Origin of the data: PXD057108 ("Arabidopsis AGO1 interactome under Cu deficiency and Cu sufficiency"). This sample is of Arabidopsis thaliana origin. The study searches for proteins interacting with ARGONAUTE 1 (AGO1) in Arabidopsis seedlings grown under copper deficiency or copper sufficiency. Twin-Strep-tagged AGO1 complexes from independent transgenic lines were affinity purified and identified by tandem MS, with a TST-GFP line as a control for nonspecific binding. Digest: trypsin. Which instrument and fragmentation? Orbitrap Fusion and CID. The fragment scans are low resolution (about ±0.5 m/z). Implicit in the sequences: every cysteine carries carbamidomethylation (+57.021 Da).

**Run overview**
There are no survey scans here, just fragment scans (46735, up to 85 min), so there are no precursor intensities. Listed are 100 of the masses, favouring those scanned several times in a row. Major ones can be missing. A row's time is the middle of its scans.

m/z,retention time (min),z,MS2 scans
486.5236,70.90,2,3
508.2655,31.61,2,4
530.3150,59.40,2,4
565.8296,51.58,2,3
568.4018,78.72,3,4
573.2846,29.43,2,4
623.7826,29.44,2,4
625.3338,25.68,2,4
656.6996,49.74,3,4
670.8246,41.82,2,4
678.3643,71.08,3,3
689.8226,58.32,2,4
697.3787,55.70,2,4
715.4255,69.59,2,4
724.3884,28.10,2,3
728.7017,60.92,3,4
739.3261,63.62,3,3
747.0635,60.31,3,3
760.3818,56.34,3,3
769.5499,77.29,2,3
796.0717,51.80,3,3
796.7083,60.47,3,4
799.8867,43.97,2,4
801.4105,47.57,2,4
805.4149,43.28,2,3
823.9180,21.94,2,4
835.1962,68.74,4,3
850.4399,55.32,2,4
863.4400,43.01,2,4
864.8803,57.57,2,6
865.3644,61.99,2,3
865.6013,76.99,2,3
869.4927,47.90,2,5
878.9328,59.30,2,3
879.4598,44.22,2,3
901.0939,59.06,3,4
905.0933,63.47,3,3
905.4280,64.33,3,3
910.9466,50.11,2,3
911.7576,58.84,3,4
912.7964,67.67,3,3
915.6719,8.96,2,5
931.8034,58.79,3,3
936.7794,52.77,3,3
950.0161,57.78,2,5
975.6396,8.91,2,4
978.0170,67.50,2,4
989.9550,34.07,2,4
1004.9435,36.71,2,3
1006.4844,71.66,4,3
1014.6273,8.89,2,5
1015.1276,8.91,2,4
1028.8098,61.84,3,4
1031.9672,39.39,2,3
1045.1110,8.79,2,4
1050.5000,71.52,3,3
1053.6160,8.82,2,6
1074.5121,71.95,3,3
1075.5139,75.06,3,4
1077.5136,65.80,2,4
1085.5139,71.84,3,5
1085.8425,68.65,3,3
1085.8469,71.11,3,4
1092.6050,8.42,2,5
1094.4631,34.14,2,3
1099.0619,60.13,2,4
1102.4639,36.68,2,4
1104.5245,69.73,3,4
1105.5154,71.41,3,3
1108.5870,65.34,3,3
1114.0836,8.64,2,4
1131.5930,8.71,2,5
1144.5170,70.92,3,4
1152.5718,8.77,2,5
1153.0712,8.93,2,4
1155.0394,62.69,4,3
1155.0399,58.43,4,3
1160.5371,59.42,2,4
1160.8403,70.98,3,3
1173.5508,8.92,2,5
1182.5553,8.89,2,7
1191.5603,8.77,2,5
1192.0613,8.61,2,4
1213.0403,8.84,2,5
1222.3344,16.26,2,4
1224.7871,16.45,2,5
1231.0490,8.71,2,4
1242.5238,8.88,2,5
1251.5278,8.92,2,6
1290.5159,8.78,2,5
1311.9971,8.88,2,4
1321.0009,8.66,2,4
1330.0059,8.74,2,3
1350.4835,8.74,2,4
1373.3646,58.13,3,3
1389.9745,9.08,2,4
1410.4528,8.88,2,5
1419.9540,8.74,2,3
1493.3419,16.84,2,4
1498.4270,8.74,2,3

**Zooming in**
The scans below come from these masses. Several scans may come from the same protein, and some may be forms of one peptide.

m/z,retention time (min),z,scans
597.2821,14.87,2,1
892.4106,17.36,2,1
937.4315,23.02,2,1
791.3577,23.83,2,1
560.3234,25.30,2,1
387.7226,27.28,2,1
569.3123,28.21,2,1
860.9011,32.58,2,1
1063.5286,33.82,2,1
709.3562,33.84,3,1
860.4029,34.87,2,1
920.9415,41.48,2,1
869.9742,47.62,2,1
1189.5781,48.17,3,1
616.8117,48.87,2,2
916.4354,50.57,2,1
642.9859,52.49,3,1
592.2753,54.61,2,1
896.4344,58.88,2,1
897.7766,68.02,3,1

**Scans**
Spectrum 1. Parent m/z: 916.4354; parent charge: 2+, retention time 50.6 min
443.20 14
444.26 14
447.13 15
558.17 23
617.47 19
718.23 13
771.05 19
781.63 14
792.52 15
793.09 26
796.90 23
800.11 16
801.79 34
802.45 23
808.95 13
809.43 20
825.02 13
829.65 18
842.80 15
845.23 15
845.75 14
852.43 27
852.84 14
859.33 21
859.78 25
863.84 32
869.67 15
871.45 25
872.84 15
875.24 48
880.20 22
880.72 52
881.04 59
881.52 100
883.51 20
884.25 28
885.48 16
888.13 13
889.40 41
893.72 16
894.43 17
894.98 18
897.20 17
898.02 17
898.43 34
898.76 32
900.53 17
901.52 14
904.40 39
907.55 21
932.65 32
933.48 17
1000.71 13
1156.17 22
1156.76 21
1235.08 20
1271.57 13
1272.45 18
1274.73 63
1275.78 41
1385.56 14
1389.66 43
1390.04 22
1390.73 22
First choice: NTQVDPNMSLDGLASNR
Estimated probability: 99%
From: GYF domain-containing protein (At1g24300, F4I983)
Peak labels: 443.20 -> b4; 447.13 -> y4; 558.17 -> b5; 617.47 -> y6; 808.95 -> y15++; 859.78 -> y16++; 883.51 -> b8-NH3; 900.53 -> b8; 907.55 -> p-H2O++; 932.65 -> y9; 933.48 -> y9 M+1; 1272.45 -> b12; 1274.73 -> y12; 1275.78 -> y12 M+1; 1385.56 -> b13; 1389.66 -> y13

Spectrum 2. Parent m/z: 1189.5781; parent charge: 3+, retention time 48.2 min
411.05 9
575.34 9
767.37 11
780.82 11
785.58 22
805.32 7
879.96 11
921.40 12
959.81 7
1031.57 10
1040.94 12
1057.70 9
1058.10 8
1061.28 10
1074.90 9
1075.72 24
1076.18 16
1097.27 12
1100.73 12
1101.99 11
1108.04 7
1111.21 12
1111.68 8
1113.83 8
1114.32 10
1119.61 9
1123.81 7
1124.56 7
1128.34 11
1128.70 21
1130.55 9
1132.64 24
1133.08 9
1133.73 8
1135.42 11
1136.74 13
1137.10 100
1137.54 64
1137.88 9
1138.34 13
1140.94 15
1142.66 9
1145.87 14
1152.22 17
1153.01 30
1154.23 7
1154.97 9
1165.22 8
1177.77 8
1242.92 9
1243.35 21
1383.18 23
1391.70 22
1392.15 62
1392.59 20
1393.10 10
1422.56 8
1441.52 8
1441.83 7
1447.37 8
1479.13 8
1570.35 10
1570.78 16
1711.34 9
First choice: [+42.0106]-ADTVEKVPTVVESSSSSTVEASNSAEKTEPTTEK
Estimated probability: 60%
From: DEAD-box ATP-dependent RNA helicase 38 (RH38, Q93ZG7), if the peptide is right
Peak labels: 575.34 -> y5; 767.37 -> b7-H2O; 785.58 -> b7; 805.32 -> y7; 1113.83 -> y32+++; 1152.22 -> y33+++; 1165.22 -> b23-H2O++; 1243.35 -> y24++; 1392.15 -> y27++; 1441.52 -> y28++

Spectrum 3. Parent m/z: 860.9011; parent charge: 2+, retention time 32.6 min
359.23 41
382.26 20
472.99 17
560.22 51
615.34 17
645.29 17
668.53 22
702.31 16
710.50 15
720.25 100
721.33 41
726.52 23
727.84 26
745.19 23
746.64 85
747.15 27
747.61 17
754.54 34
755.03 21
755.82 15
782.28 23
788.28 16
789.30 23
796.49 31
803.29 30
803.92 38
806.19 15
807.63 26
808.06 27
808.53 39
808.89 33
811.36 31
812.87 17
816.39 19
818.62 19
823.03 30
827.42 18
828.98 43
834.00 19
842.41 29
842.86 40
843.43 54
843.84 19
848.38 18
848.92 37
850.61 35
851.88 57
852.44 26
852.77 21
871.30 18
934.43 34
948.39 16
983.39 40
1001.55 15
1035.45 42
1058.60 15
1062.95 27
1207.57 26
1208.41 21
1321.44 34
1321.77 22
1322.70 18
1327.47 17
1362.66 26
First choice: VNSVNGDTTLCSNPSR
Estimated probability: 99%
From: Translation factor GUF1 homolog, chloroplastic (At5g08650, Q9FNM5)
Peak labels: 359.23 -> y3; 382.26 -> b4-H2O; 560.22 -> y5; 720.25 -> y6; 721.33 -> y6 M+1; 754.54 -> y14++; 811.36 -> y15++; 816.39 -> y7-NH3; 851.88 -> p-H2O++; 871.30 -> b9-NH3; 934.43 -> y8; 1001.55 -> b10; 1035.45 -> y9; 1207.57 -> y11; 1208.41 -> y11 M+1; 1321.44 -> y12; 1362.66 -> b13

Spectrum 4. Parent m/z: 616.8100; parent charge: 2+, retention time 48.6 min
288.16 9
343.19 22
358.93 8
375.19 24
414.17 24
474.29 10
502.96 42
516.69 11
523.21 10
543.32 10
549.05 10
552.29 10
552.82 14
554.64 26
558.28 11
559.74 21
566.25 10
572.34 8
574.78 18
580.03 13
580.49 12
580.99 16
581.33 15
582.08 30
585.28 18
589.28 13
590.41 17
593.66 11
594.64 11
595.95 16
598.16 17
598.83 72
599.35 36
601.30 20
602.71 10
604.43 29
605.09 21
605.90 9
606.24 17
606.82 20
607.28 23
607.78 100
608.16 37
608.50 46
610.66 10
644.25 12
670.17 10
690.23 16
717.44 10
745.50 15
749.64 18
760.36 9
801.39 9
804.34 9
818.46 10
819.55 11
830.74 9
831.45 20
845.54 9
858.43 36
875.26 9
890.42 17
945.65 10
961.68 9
First choice: [+42.0106]-SAAAAETDVSLR
Estimated probability: 99%
From: Phosphatidylcholine:diacylglycerol cholinephosphotransferase 1 (ROD1, Q9LVZ7)
Peak labels: 288.16 -> y2; 343.19 -> b4; 375.19 -> y3; 414.17 -> b5; 474.29 -> y4; 543.32 -> b6; 572.34 -> y5-NH3; 589.28 -> y5; 607.78 -> p-H2O++; 644.25 -> b7; 690.23 -> y6; 819.55 -> y7; 858.43 -> b9; 890.42 -> y8; 961.68 -> y9

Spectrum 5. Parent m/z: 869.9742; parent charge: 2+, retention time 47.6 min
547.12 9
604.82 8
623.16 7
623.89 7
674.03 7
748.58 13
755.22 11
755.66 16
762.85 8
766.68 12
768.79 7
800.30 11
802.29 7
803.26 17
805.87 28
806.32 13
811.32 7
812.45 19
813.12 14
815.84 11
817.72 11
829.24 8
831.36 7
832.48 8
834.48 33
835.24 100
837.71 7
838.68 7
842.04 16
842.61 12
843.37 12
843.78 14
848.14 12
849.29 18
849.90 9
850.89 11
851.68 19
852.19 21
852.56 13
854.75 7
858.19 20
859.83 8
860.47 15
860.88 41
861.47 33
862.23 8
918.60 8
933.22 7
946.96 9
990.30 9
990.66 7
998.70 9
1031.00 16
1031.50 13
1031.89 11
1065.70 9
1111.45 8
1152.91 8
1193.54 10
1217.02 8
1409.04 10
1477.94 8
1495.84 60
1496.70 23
First choice: KSDNTKFYEILGVPK
Estimated probability: 99%
From: Chaperone protein dnaJ 2 (ATJ2, P42825) (or a close relative)
Peak labels: 748.58 -> b13++; 755.66 -> y7; 803.26 -> b7-H2O; 805.87 -> y14++; 860.88 -> p-H2O++; 918.60 -> y8; 1065.70 -> y9; 1193.54 -> y10; 1495.84 -> b13; 1496.70 -> b13 M+1

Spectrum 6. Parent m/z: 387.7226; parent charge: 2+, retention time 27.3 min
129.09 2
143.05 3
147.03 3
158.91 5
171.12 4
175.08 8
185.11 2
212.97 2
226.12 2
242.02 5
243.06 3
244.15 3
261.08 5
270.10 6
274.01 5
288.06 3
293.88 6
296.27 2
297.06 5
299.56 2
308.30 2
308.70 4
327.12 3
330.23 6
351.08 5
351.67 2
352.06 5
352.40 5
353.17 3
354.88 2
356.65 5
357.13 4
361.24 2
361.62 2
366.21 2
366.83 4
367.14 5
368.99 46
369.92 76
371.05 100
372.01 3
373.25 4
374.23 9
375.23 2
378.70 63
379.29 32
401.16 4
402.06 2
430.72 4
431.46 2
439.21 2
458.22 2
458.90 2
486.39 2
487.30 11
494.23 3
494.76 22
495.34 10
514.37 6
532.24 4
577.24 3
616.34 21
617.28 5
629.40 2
First choice: GTEILNK
Estimated probability: 95%
From: Protein DUF642 L-GALACTONO-1,4-LACTONE-RESPONSIVE GENE 2 (DGR2, Q94F20)
Peak labels: 129.09 -> y1-H2O; 147.03 -> y1; 261.08 -> y2; 270.10 -> b3-H2O; 288.06 -> b3; 374.23 -> y3; 375.23 -> y3 M+1; 378.70 -> p-H2O++; 401.16 -> b4; 487.30 -> y4; 514.37 -> b5; 616.34 -> y5; 617.28 -> y5 M+1

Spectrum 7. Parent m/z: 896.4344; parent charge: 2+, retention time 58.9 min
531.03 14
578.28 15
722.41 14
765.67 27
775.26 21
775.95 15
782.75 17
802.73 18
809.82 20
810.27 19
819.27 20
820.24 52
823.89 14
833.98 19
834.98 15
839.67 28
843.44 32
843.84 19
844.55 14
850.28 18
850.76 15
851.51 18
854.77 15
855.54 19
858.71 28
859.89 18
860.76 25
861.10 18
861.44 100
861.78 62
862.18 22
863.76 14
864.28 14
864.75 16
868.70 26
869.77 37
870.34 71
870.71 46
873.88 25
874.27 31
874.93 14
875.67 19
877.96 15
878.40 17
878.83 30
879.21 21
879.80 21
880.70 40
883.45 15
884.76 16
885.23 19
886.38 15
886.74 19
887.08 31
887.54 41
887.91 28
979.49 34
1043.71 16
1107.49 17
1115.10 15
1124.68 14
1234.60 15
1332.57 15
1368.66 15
First choice: [+42.0106]-MYSNFKEQAIEYVK
Estimated probability: 90%
From: Protein SUPPRESSOR OF K(+) TRANSPORT GROWTH DEFECT 1 (SKD1, Q9ZNT0)
Peak labels: 722.41 -> y6; 850.28 -> y7; 887.54 -> p-H2O++; 979.49 -> y8; 1107.49 -> y9; 1368.66 -> y11

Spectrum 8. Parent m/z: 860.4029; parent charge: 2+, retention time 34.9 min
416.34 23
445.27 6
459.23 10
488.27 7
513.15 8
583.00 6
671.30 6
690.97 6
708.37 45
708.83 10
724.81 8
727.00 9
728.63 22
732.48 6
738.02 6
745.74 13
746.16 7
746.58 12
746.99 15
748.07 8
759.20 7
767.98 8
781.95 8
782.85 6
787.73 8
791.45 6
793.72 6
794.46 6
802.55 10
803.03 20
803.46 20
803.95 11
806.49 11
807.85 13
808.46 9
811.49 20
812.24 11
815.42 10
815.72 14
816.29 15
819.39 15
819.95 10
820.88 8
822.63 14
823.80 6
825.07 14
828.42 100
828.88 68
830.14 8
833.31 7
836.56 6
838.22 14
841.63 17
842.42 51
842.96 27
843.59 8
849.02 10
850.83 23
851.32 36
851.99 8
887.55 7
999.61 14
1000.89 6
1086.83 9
First choice: [+42.0106]-M[+15.9949]DTGGNSLASGPDGVKR
Estimated probability: 90%
From: Histone deacetylase 19 (HDA19, O22446)
Peak labels: 445.27 -> b4-H2O; 459.23 -> y4; 708.37 -> y15++; 728.63 -> y7; 815.72 -> y8; 851.32 -> p-H2O++; 887.55 -> b9-H2O; 999.61 -> y10; 1086.83 -> y11

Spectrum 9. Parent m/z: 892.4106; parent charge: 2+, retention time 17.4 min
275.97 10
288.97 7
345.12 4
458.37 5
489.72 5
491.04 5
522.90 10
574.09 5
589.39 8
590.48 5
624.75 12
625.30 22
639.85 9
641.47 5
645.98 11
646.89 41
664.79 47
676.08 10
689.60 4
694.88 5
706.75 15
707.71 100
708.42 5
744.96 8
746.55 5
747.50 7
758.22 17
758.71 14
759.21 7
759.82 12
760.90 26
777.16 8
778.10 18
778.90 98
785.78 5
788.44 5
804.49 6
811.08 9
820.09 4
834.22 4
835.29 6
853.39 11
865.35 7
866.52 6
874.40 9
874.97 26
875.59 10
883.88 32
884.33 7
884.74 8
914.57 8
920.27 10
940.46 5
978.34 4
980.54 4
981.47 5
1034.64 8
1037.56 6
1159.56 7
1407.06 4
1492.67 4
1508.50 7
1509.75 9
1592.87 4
First choice: YTNEKNDDKSPSETR
Estimated probability: 99%
From: NIG (AXX17_At4g15140, A0A178V2M7)
Peak labels: 275.97 -> y2; 589.39 -> y5; 646.89 -> b11++; 676.08 -> y6; 804.49 -> y7; 811.08 -> y14++; 865.35 -> b7; 883.88 -> p-H2O++; 980.54 -> b8; 1034.64 -> y9; 1508.50 -> b13; 1592.87 -> b14-NH3

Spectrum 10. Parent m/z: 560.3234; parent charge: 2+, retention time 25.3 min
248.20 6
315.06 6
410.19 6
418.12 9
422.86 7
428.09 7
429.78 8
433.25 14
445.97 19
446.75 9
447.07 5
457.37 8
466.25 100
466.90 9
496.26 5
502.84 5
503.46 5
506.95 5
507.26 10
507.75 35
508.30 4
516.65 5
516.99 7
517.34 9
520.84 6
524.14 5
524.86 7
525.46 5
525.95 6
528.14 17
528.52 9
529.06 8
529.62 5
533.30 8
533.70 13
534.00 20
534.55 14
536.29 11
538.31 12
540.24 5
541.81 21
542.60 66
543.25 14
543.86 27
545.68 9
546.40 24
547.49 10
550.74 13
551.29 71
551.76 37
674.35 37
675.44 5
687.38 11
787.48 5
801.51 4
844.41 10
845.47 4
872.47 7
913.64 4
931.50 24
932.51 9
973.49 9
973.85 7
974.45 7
First choice: STSGIKINATK
Estimated probability: 99%
From: 3-oxoacyl-[acyl-carrier-protein] synthase I, chloroplastic (KAS1, P52410)
Peak labels: 315.06 -> b4-H2O; 422.86 -> y8++; 428.09 -> b5-H2O; 433.25 -> y4; 466.25 -> y9++; 507.75 -> y10-H2O++; 516.99 -> y10++; 546.40 -> y5; 547.49 -> y5 M+1; 551.29 -> p-H2O++; 674.35 -> y6; 675.44 -> y6 M+1; 687.38 -> b7; 787.48 -> y7; 801.51 -> b8; 844.41 -> y8; 845.47 -> y8 M+1; 872.47 -> b9; 913.64 -> y9-H2O; 931.50 -> y9; 932.51 -> y9 M+1; 973.49 -> b10

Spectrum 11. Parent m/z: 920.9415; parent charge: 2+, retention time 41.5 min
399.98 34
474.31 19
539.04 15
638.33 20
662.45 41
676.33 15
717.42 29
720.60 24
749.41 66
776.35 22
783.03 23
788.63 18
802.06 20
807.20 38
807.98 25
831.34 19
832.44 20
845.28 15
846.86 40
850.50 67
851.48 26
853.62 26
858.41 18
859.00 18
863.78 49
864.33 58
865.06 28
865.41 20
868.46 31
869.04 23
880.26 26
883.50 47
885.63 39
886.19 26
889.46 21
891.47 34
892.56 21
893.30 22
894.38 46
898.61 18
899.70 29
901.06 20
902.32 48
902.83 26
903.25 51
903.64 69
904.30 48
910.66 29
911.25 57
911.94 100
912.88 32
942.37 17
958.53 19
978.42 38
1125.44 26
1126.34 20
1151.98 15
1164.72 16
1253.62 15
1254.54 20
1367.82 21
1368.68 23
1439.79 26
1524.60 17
First choice: SSDIANQFQTSNSSLNK
Estimated probability: 99%
From: Probable WRKY transcription factor 3 (WRKY3, Q9ZQ70)
Peak labels: 474.31 -> b5; 662.45 -> y6; 749.41 -> y7; 776.35 -> y14++; 832.44 -> y8-H2O; 850.50 -> y8; 851.48 -> y8 M+1; 911.94 -> p-H2O++; 978.42 -> y9; 1253.62 -> y11; 1367.82 -> y12; 1368.68 -> y12 M+1

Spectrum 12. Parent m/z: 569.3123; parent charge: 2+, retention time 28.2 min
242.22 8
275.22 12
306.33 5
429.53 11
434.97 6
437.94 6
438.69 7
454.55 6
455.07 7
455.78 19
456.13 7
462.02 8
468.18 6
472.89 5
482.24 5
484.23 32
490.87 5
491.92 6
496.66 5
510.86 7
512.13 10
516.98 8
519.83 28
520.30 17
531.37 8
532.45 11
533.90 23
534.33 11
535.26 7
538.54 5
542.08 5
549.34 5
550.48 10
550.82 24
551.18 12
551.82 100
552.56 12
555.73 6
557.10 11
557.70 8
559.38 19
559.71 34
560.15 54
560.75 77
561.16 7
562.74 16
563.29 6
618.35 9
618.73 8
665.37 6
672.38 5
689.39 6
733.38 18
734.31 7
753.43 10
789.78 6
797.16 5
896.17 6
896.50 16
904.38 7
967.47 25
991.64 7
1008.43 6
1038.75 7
First choice: VAAYDTIEKK
Estimated probability: 99%
From: ATP sulfurylase 2 (APS2, Q43870)
Peak labels: 242.22 -> b3; 275.22 -> y2; 484.23 -> y8++; 519.83 -> y9++; 520.30 -> b5; 560.75 -> p-H2O++; 618.35 -> y5; 733.38 -> y6; 896.50 -> y7; 967.47 -> y8; 991.64 -> b9

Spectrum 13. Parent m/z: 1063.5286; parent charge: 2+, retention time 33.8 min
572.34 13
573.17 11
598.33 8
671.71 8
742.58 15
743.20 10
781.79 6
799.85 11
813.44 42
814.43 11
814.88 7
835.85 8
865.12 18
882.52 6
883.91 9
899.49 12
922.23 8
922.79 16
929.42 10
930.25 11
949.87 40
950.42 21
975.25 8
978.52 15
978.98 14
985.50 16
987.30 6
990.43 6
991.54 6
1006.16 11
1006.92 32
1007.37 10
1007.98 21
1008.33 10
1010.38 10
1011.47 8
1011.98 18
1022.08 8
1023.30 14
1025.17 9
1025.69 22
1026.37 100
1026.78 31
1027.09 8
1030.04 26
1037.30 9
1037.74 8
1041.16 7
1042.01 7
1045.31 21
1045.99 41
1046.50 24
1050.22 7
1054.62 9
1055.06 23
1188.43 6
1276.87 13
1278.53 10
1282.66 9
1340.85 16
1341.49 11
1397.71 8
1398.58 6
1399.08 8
First choice: AVLDEGGSGPGSNGDAAVATRPK
Estimated probability: 99%
From: Protein SUPPRESSOR OF K(+) TRANSPORT GROWTH DEFECT 1 (SKD1, Q9ZNT0)
Peak labels: 572.34 -> y5; 742.58 -> y7; 799.85 -> y18++; 813.44 -> y8; 814.43 -> y8 M+1; 978.52 -> y21++; 985.50 -> y10; 990.43 -> b22++; 1054.62 -> p-H2O++; 1397.71 -> y15; 1398.58 -> y15 M+1

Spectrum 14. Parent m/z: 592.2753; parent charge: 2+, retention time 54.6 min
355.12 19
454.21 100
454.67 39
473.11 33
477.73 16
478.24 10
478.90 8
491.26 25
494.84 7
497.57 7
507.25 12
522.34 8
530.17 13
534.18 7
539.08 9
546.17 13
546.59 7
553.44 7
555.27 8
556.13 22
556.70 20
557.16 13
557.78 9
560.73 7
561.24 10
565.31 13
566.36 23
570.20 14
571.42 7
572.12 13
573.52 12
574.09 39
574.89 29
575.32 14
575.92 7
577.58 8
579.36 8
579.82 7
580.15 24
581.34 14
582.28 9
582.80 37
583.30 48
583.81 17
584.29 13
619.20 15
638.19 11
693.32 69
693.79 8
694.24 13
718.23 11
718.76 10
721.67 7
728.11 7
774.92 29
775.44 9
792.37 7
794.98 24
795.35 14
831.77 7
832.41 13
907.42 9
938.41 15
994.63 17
First choice: [+42.0106]-M[+15.9949]DSVFSNVAR
Estimated probability: 99%
From: Aspartate aminotransferase, cytoplasmic isozyme 1 (ASP2, P46645)
Peak labels: 473.11 -> b4-H2O; 491.26 -> b4; 546.17 -> y5; 583.30 -> p-H2O++; 638.19 -> b5; 693.32 -> y6; 775.44 -> y7-NH3; 792.37 -> y7; 938.41 -> b8; 994.63 -> y9

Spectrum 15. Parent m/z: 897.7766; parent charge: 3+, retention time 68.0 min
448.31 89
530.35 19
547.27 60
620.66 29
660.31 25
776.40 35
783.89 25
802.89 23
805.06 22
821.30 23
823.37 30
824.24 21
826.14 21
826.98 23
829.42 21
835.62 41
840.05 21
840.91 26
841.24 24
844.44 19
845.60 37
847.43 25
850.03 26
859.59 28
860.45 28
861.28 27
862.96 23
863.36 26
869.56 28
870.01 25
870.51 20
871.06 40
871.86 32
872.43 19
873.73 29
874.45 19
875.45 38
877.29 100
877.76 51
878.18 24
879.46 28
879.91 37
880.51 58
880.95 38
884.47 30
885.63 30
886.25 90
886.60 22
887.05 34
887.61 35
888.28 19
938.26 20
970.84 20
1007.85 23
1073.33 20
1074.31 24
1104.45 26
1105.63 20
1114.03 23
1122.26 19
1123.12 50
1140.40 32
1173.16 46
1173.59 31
First choice: RAFFVFGDSLVDNGNNDYLVTTAR
Estimated probability: 85%
From: GDSL esterase/lipase LTL1 (LTL1, Q9M8Y5)
Peak labels: 448.31 -> y4; 547.27 -> y5; 660.31 -> y6; 776.40 -> y14++; 823.37 -> y7; 824.24 -> y7 M+1; 877.29 -> b16++; 938.26 -> y8; 1073.33 -> b19++; 1140.40 -> b10; 1173.16 -> b21++

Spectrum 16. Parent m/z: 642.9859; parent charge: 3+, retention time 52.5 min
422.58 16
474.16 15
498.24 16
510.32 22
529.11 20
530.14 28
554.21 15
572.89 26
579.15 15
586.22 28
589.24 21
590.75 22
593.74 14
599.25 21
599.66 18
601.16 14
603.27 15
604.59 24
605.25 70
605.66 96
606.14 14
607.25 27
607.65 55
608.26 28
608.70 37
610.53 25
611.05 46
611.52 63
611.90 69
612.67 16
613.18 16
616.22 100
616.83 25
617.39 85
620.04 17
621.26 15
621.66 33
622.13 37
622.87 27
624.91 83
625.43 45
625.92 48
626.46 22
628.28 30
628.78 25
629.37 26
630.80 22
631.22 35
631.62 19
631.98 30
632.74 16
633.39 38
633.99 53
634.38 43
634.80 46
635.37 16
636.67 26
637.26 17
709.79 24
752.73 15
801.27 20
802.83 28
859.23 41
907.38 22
First choice: IPIGEPHFSQLESMEGR
Estimated probability: 40%
From: GYF domain-containing protein (At1g24300, F4I983), if the peptide is right
Peak labels: 510.32 -> b5; 579.15 -> y5; 605.66 -> y16+++; 607.25 -> b6; 610.53 -> b11++; 637.26 -> p-H2O+++; 859.23 -> y15++; 907.38 -> y16++

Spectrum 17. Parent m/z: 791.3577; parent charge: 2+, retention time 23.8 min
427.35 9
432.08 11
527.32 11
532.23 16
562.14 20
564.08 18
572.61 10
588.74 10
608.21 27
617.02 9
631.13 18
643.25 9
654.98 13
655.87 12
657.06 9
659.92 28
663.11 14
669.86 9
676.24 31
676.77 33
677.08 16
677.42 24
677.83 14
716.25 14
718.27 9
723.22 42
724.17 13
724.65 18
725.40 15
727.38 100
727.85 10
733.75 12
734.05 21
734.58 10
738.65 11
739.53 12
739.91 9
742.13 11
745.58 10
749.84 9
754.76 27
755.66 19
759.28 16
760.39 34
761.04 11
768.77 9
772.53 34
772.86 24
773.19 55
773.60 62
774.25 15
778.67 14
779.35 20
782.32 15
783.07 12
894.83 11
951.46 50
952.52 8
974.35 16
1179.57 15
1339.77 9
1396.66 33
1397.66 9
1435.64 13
First choice: GKGCEVEVDESGSTK
Estimated probability: 99%
From: Histone deacetylase 19 (HDA19, O22446)
Peak labels: 532.23 -> b5; 608.21 -> y6; 631.13 -> b6; 723.22 -> y7; 724.17 -> y7 M+1; 760.39 -> b7; 782.32 -> p-H2O++; 951.46 -> y9; 952.52 -> y9 M+1; 974.35 -> b9; 1179.57 -> y11; 1396.66 -> y13; 1397.66 -> y13 M+1; 1435.64 -> b14

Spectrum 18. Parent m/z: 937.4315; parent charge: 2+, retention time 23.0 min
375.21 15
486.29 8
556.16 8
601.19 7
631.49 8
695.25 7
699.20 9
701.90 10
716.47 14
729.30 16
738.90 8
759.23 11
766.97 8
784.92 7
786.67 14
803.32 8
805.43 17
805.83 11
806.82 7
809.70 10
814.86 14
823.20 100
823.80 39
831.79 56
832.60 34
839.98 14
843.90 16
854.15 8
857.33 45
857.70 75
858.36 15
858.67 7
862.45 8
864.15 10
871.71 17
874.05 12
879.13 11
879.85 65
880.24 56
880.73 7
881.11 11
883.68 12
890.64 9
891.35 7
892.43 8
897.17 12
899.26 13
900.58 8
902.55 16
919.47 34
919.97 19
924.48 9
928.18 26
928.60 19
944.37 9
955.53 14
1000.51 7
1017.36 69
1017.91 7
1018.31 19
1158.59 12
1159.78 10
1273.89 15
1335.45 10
First choice: DGEGGGKDGEDPEQSKLR
Estimated probability: 90%
From: Protein SUPPRESSOR OF K(+) TRANSPORT GROWTH DEFECT 1 (SKD1, Q9ZNT0)
Peak labels: 486.29 -> y4-NH3; 601.19 -> b7; 631.49 -> y5; 716.47 -> b8; 857.70 -> y7; 879.85 -> y17++; 902.55 -> b10; 928.60 -> p-H2O++; 1000.51 -> b11-NH3; 1017.36 -> b11; 1158.59 -> y10; 1159.78 -> y10 M+1; 1273.89 -> y11

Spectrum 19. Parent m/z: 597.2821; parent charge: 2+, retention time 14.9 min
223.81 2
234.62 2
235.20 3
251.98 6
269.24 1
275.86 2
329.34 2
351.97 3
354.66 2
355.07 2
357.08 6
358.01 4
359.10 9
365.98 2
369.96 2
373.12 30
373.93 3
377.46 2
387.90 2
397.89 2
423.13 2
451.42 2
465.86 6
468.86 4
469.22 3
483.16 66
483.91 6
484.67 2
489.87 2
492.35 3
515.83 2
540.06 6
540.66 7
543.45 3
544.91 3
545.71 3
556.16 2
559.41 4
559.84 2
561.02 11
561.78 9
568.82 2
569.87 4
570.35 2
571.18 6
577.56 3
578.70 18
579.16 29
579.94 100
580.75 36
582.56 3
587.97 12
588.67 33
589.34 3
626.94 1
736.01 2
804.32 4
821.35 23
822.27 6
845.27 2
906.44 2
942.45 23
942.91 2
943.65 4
First choice: NHPDKGGDPEK
Estimated probability: 99%
From: Chaperone protein dnaJ 2 (ATJ2, P42825) (or a close relative)
Peak labels: 235.20 -> b2-NH3; 251.98 -> b2; 355.07 -> y3-H2O; 373.12 -> y3; 373.93 -> y3 M+1; 588.67 -> p-H2O++; 804.32 -> b8-NH3; 821.35 -> b8; 822.27 -> b8 M+1; 942.45 -> y9

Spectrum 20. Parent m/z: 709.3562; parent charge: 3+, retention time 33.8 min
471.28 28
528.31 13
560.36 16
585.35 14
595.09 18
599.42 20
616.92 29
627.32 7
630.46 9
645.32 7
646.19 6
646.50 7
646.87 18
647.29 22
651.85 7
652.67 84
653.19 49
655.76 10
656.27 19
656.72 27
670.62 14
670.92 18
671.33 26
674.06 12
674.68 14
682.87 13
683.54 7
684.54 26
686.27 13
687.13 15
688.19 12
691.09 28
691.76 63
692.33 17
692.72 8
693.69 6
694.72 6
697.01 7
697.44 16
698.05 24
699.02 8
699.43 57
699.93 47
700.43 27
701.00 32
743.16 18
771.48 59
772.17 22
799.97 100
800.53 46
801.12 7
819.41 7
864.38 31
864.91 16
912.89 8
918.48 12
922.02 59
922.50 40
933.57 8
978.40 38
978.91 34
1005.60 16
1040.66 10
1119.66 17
First choice: AVLDEGGSGPGSNGDAAVATRPK
Estimated probability: 90%
From: Protein SUPPRESSOR OF K(+) TRANSPORT GROWTH DEFECT 1 (SKD1, Q9ZNT0)
Peak labels: 528.31 -> b5; 585.35 -> b6; 652.67 -> y21+++; 670.92 -> y14++; 671.33 -> y6; 699.43 -> y15++; 743.16 -> y16++; 771.48 -> y17++; 799.97 -> y18++; 864.91 -> y19++; 912.89 -> y20-H2O++; 922.02 -> y20++; 978.40 -> y21++

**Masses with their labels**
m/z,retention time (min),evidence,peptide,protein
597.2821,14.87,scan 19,NHPDKGGDPEK,ATJ2 (or a close relative)
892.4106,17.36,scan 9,YTNEKNDDKSPSETR,NIG (A0A178V2M7)
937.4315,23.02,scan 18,DGEGGGKDGEDPEQSKLR,SKD1
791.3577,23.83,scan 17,GKGCEVEVDESGSTK,HDA19
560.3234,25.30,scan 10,STSGIKINATK,KAS1
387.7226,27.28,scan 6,GTEILNK,DGR2
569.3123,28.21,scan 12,VAAYDTIEKK,APS2
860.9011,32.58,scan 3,VNSVNGDTTLCSNPSR,At5g08650
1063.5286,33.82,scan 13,AVLDEGGSGPGSNGDAAVATRPK,SKD1
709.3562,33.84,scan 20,AVLDEGGSGPGSNGDAAVATRPK,SKD1
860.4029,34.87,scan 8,[+42.0106]-M[+15.9949]DTGGNSLASGPDGVKR,HDA19
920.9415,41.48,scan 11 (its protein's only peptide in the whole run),SSDIANQFQTSNSSLNK,WRKY3 (rests on one peptide)
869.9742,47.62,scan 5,KSDNTKFYEILGVPK,ATJ2 (or a close relative)
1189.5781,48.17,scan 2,[+42.0106]-ADTVEKVPTVVESSSSSTVEASNSAEKTEPTTEK (uncertain),"RH38, if the peptide is right"
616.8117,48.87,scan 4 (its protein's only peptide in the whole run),[+42.0106]-SAAAAETDVSLR,ROD1 (rests on one peptide)
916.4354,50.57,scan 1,NTQVDPNMSLDGLASNR,GYF domain-containing protein (F4I983)
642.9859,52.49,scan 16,IPIGEPHFSQLESMEGR (only a guess),"GYF domain-containing protein (F4I983), if the peptide is right"
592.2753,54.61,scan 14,[+42.0106]-M[+15.9949]DSVFSNVAR,ASP2
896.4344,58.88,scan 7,[+42.0106]-MYSNFKEQAIEYVK,SKD1
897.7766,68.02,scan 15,RAFFVFGDSLVDNGNNDYLVTTAR,LTL1

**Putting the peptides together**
- Scans 5 and 19: 2 peptides of Chaperone protein dnaJ 2 (ATJ2, P42825). These scans cover residues 9-23 and 41-51 of its 419 residues. Each could also come from a close relative.
- Scans 7, 13, 18 and 20: 3 peptides of Protein SUPPRESSOR OF K(+) TRANSPORT GROWTH DEFECT 1 (SKD1, Q9ZNT0). These scans cover residues 1-14, 71-93 and 98-115 of its 435 residues.
- Scans 8 and 17: 2 peptides of Histone deacetylase 19 (HDA19, O22446). These scans cover residues 1-17 and 453-467 of its 501 residues.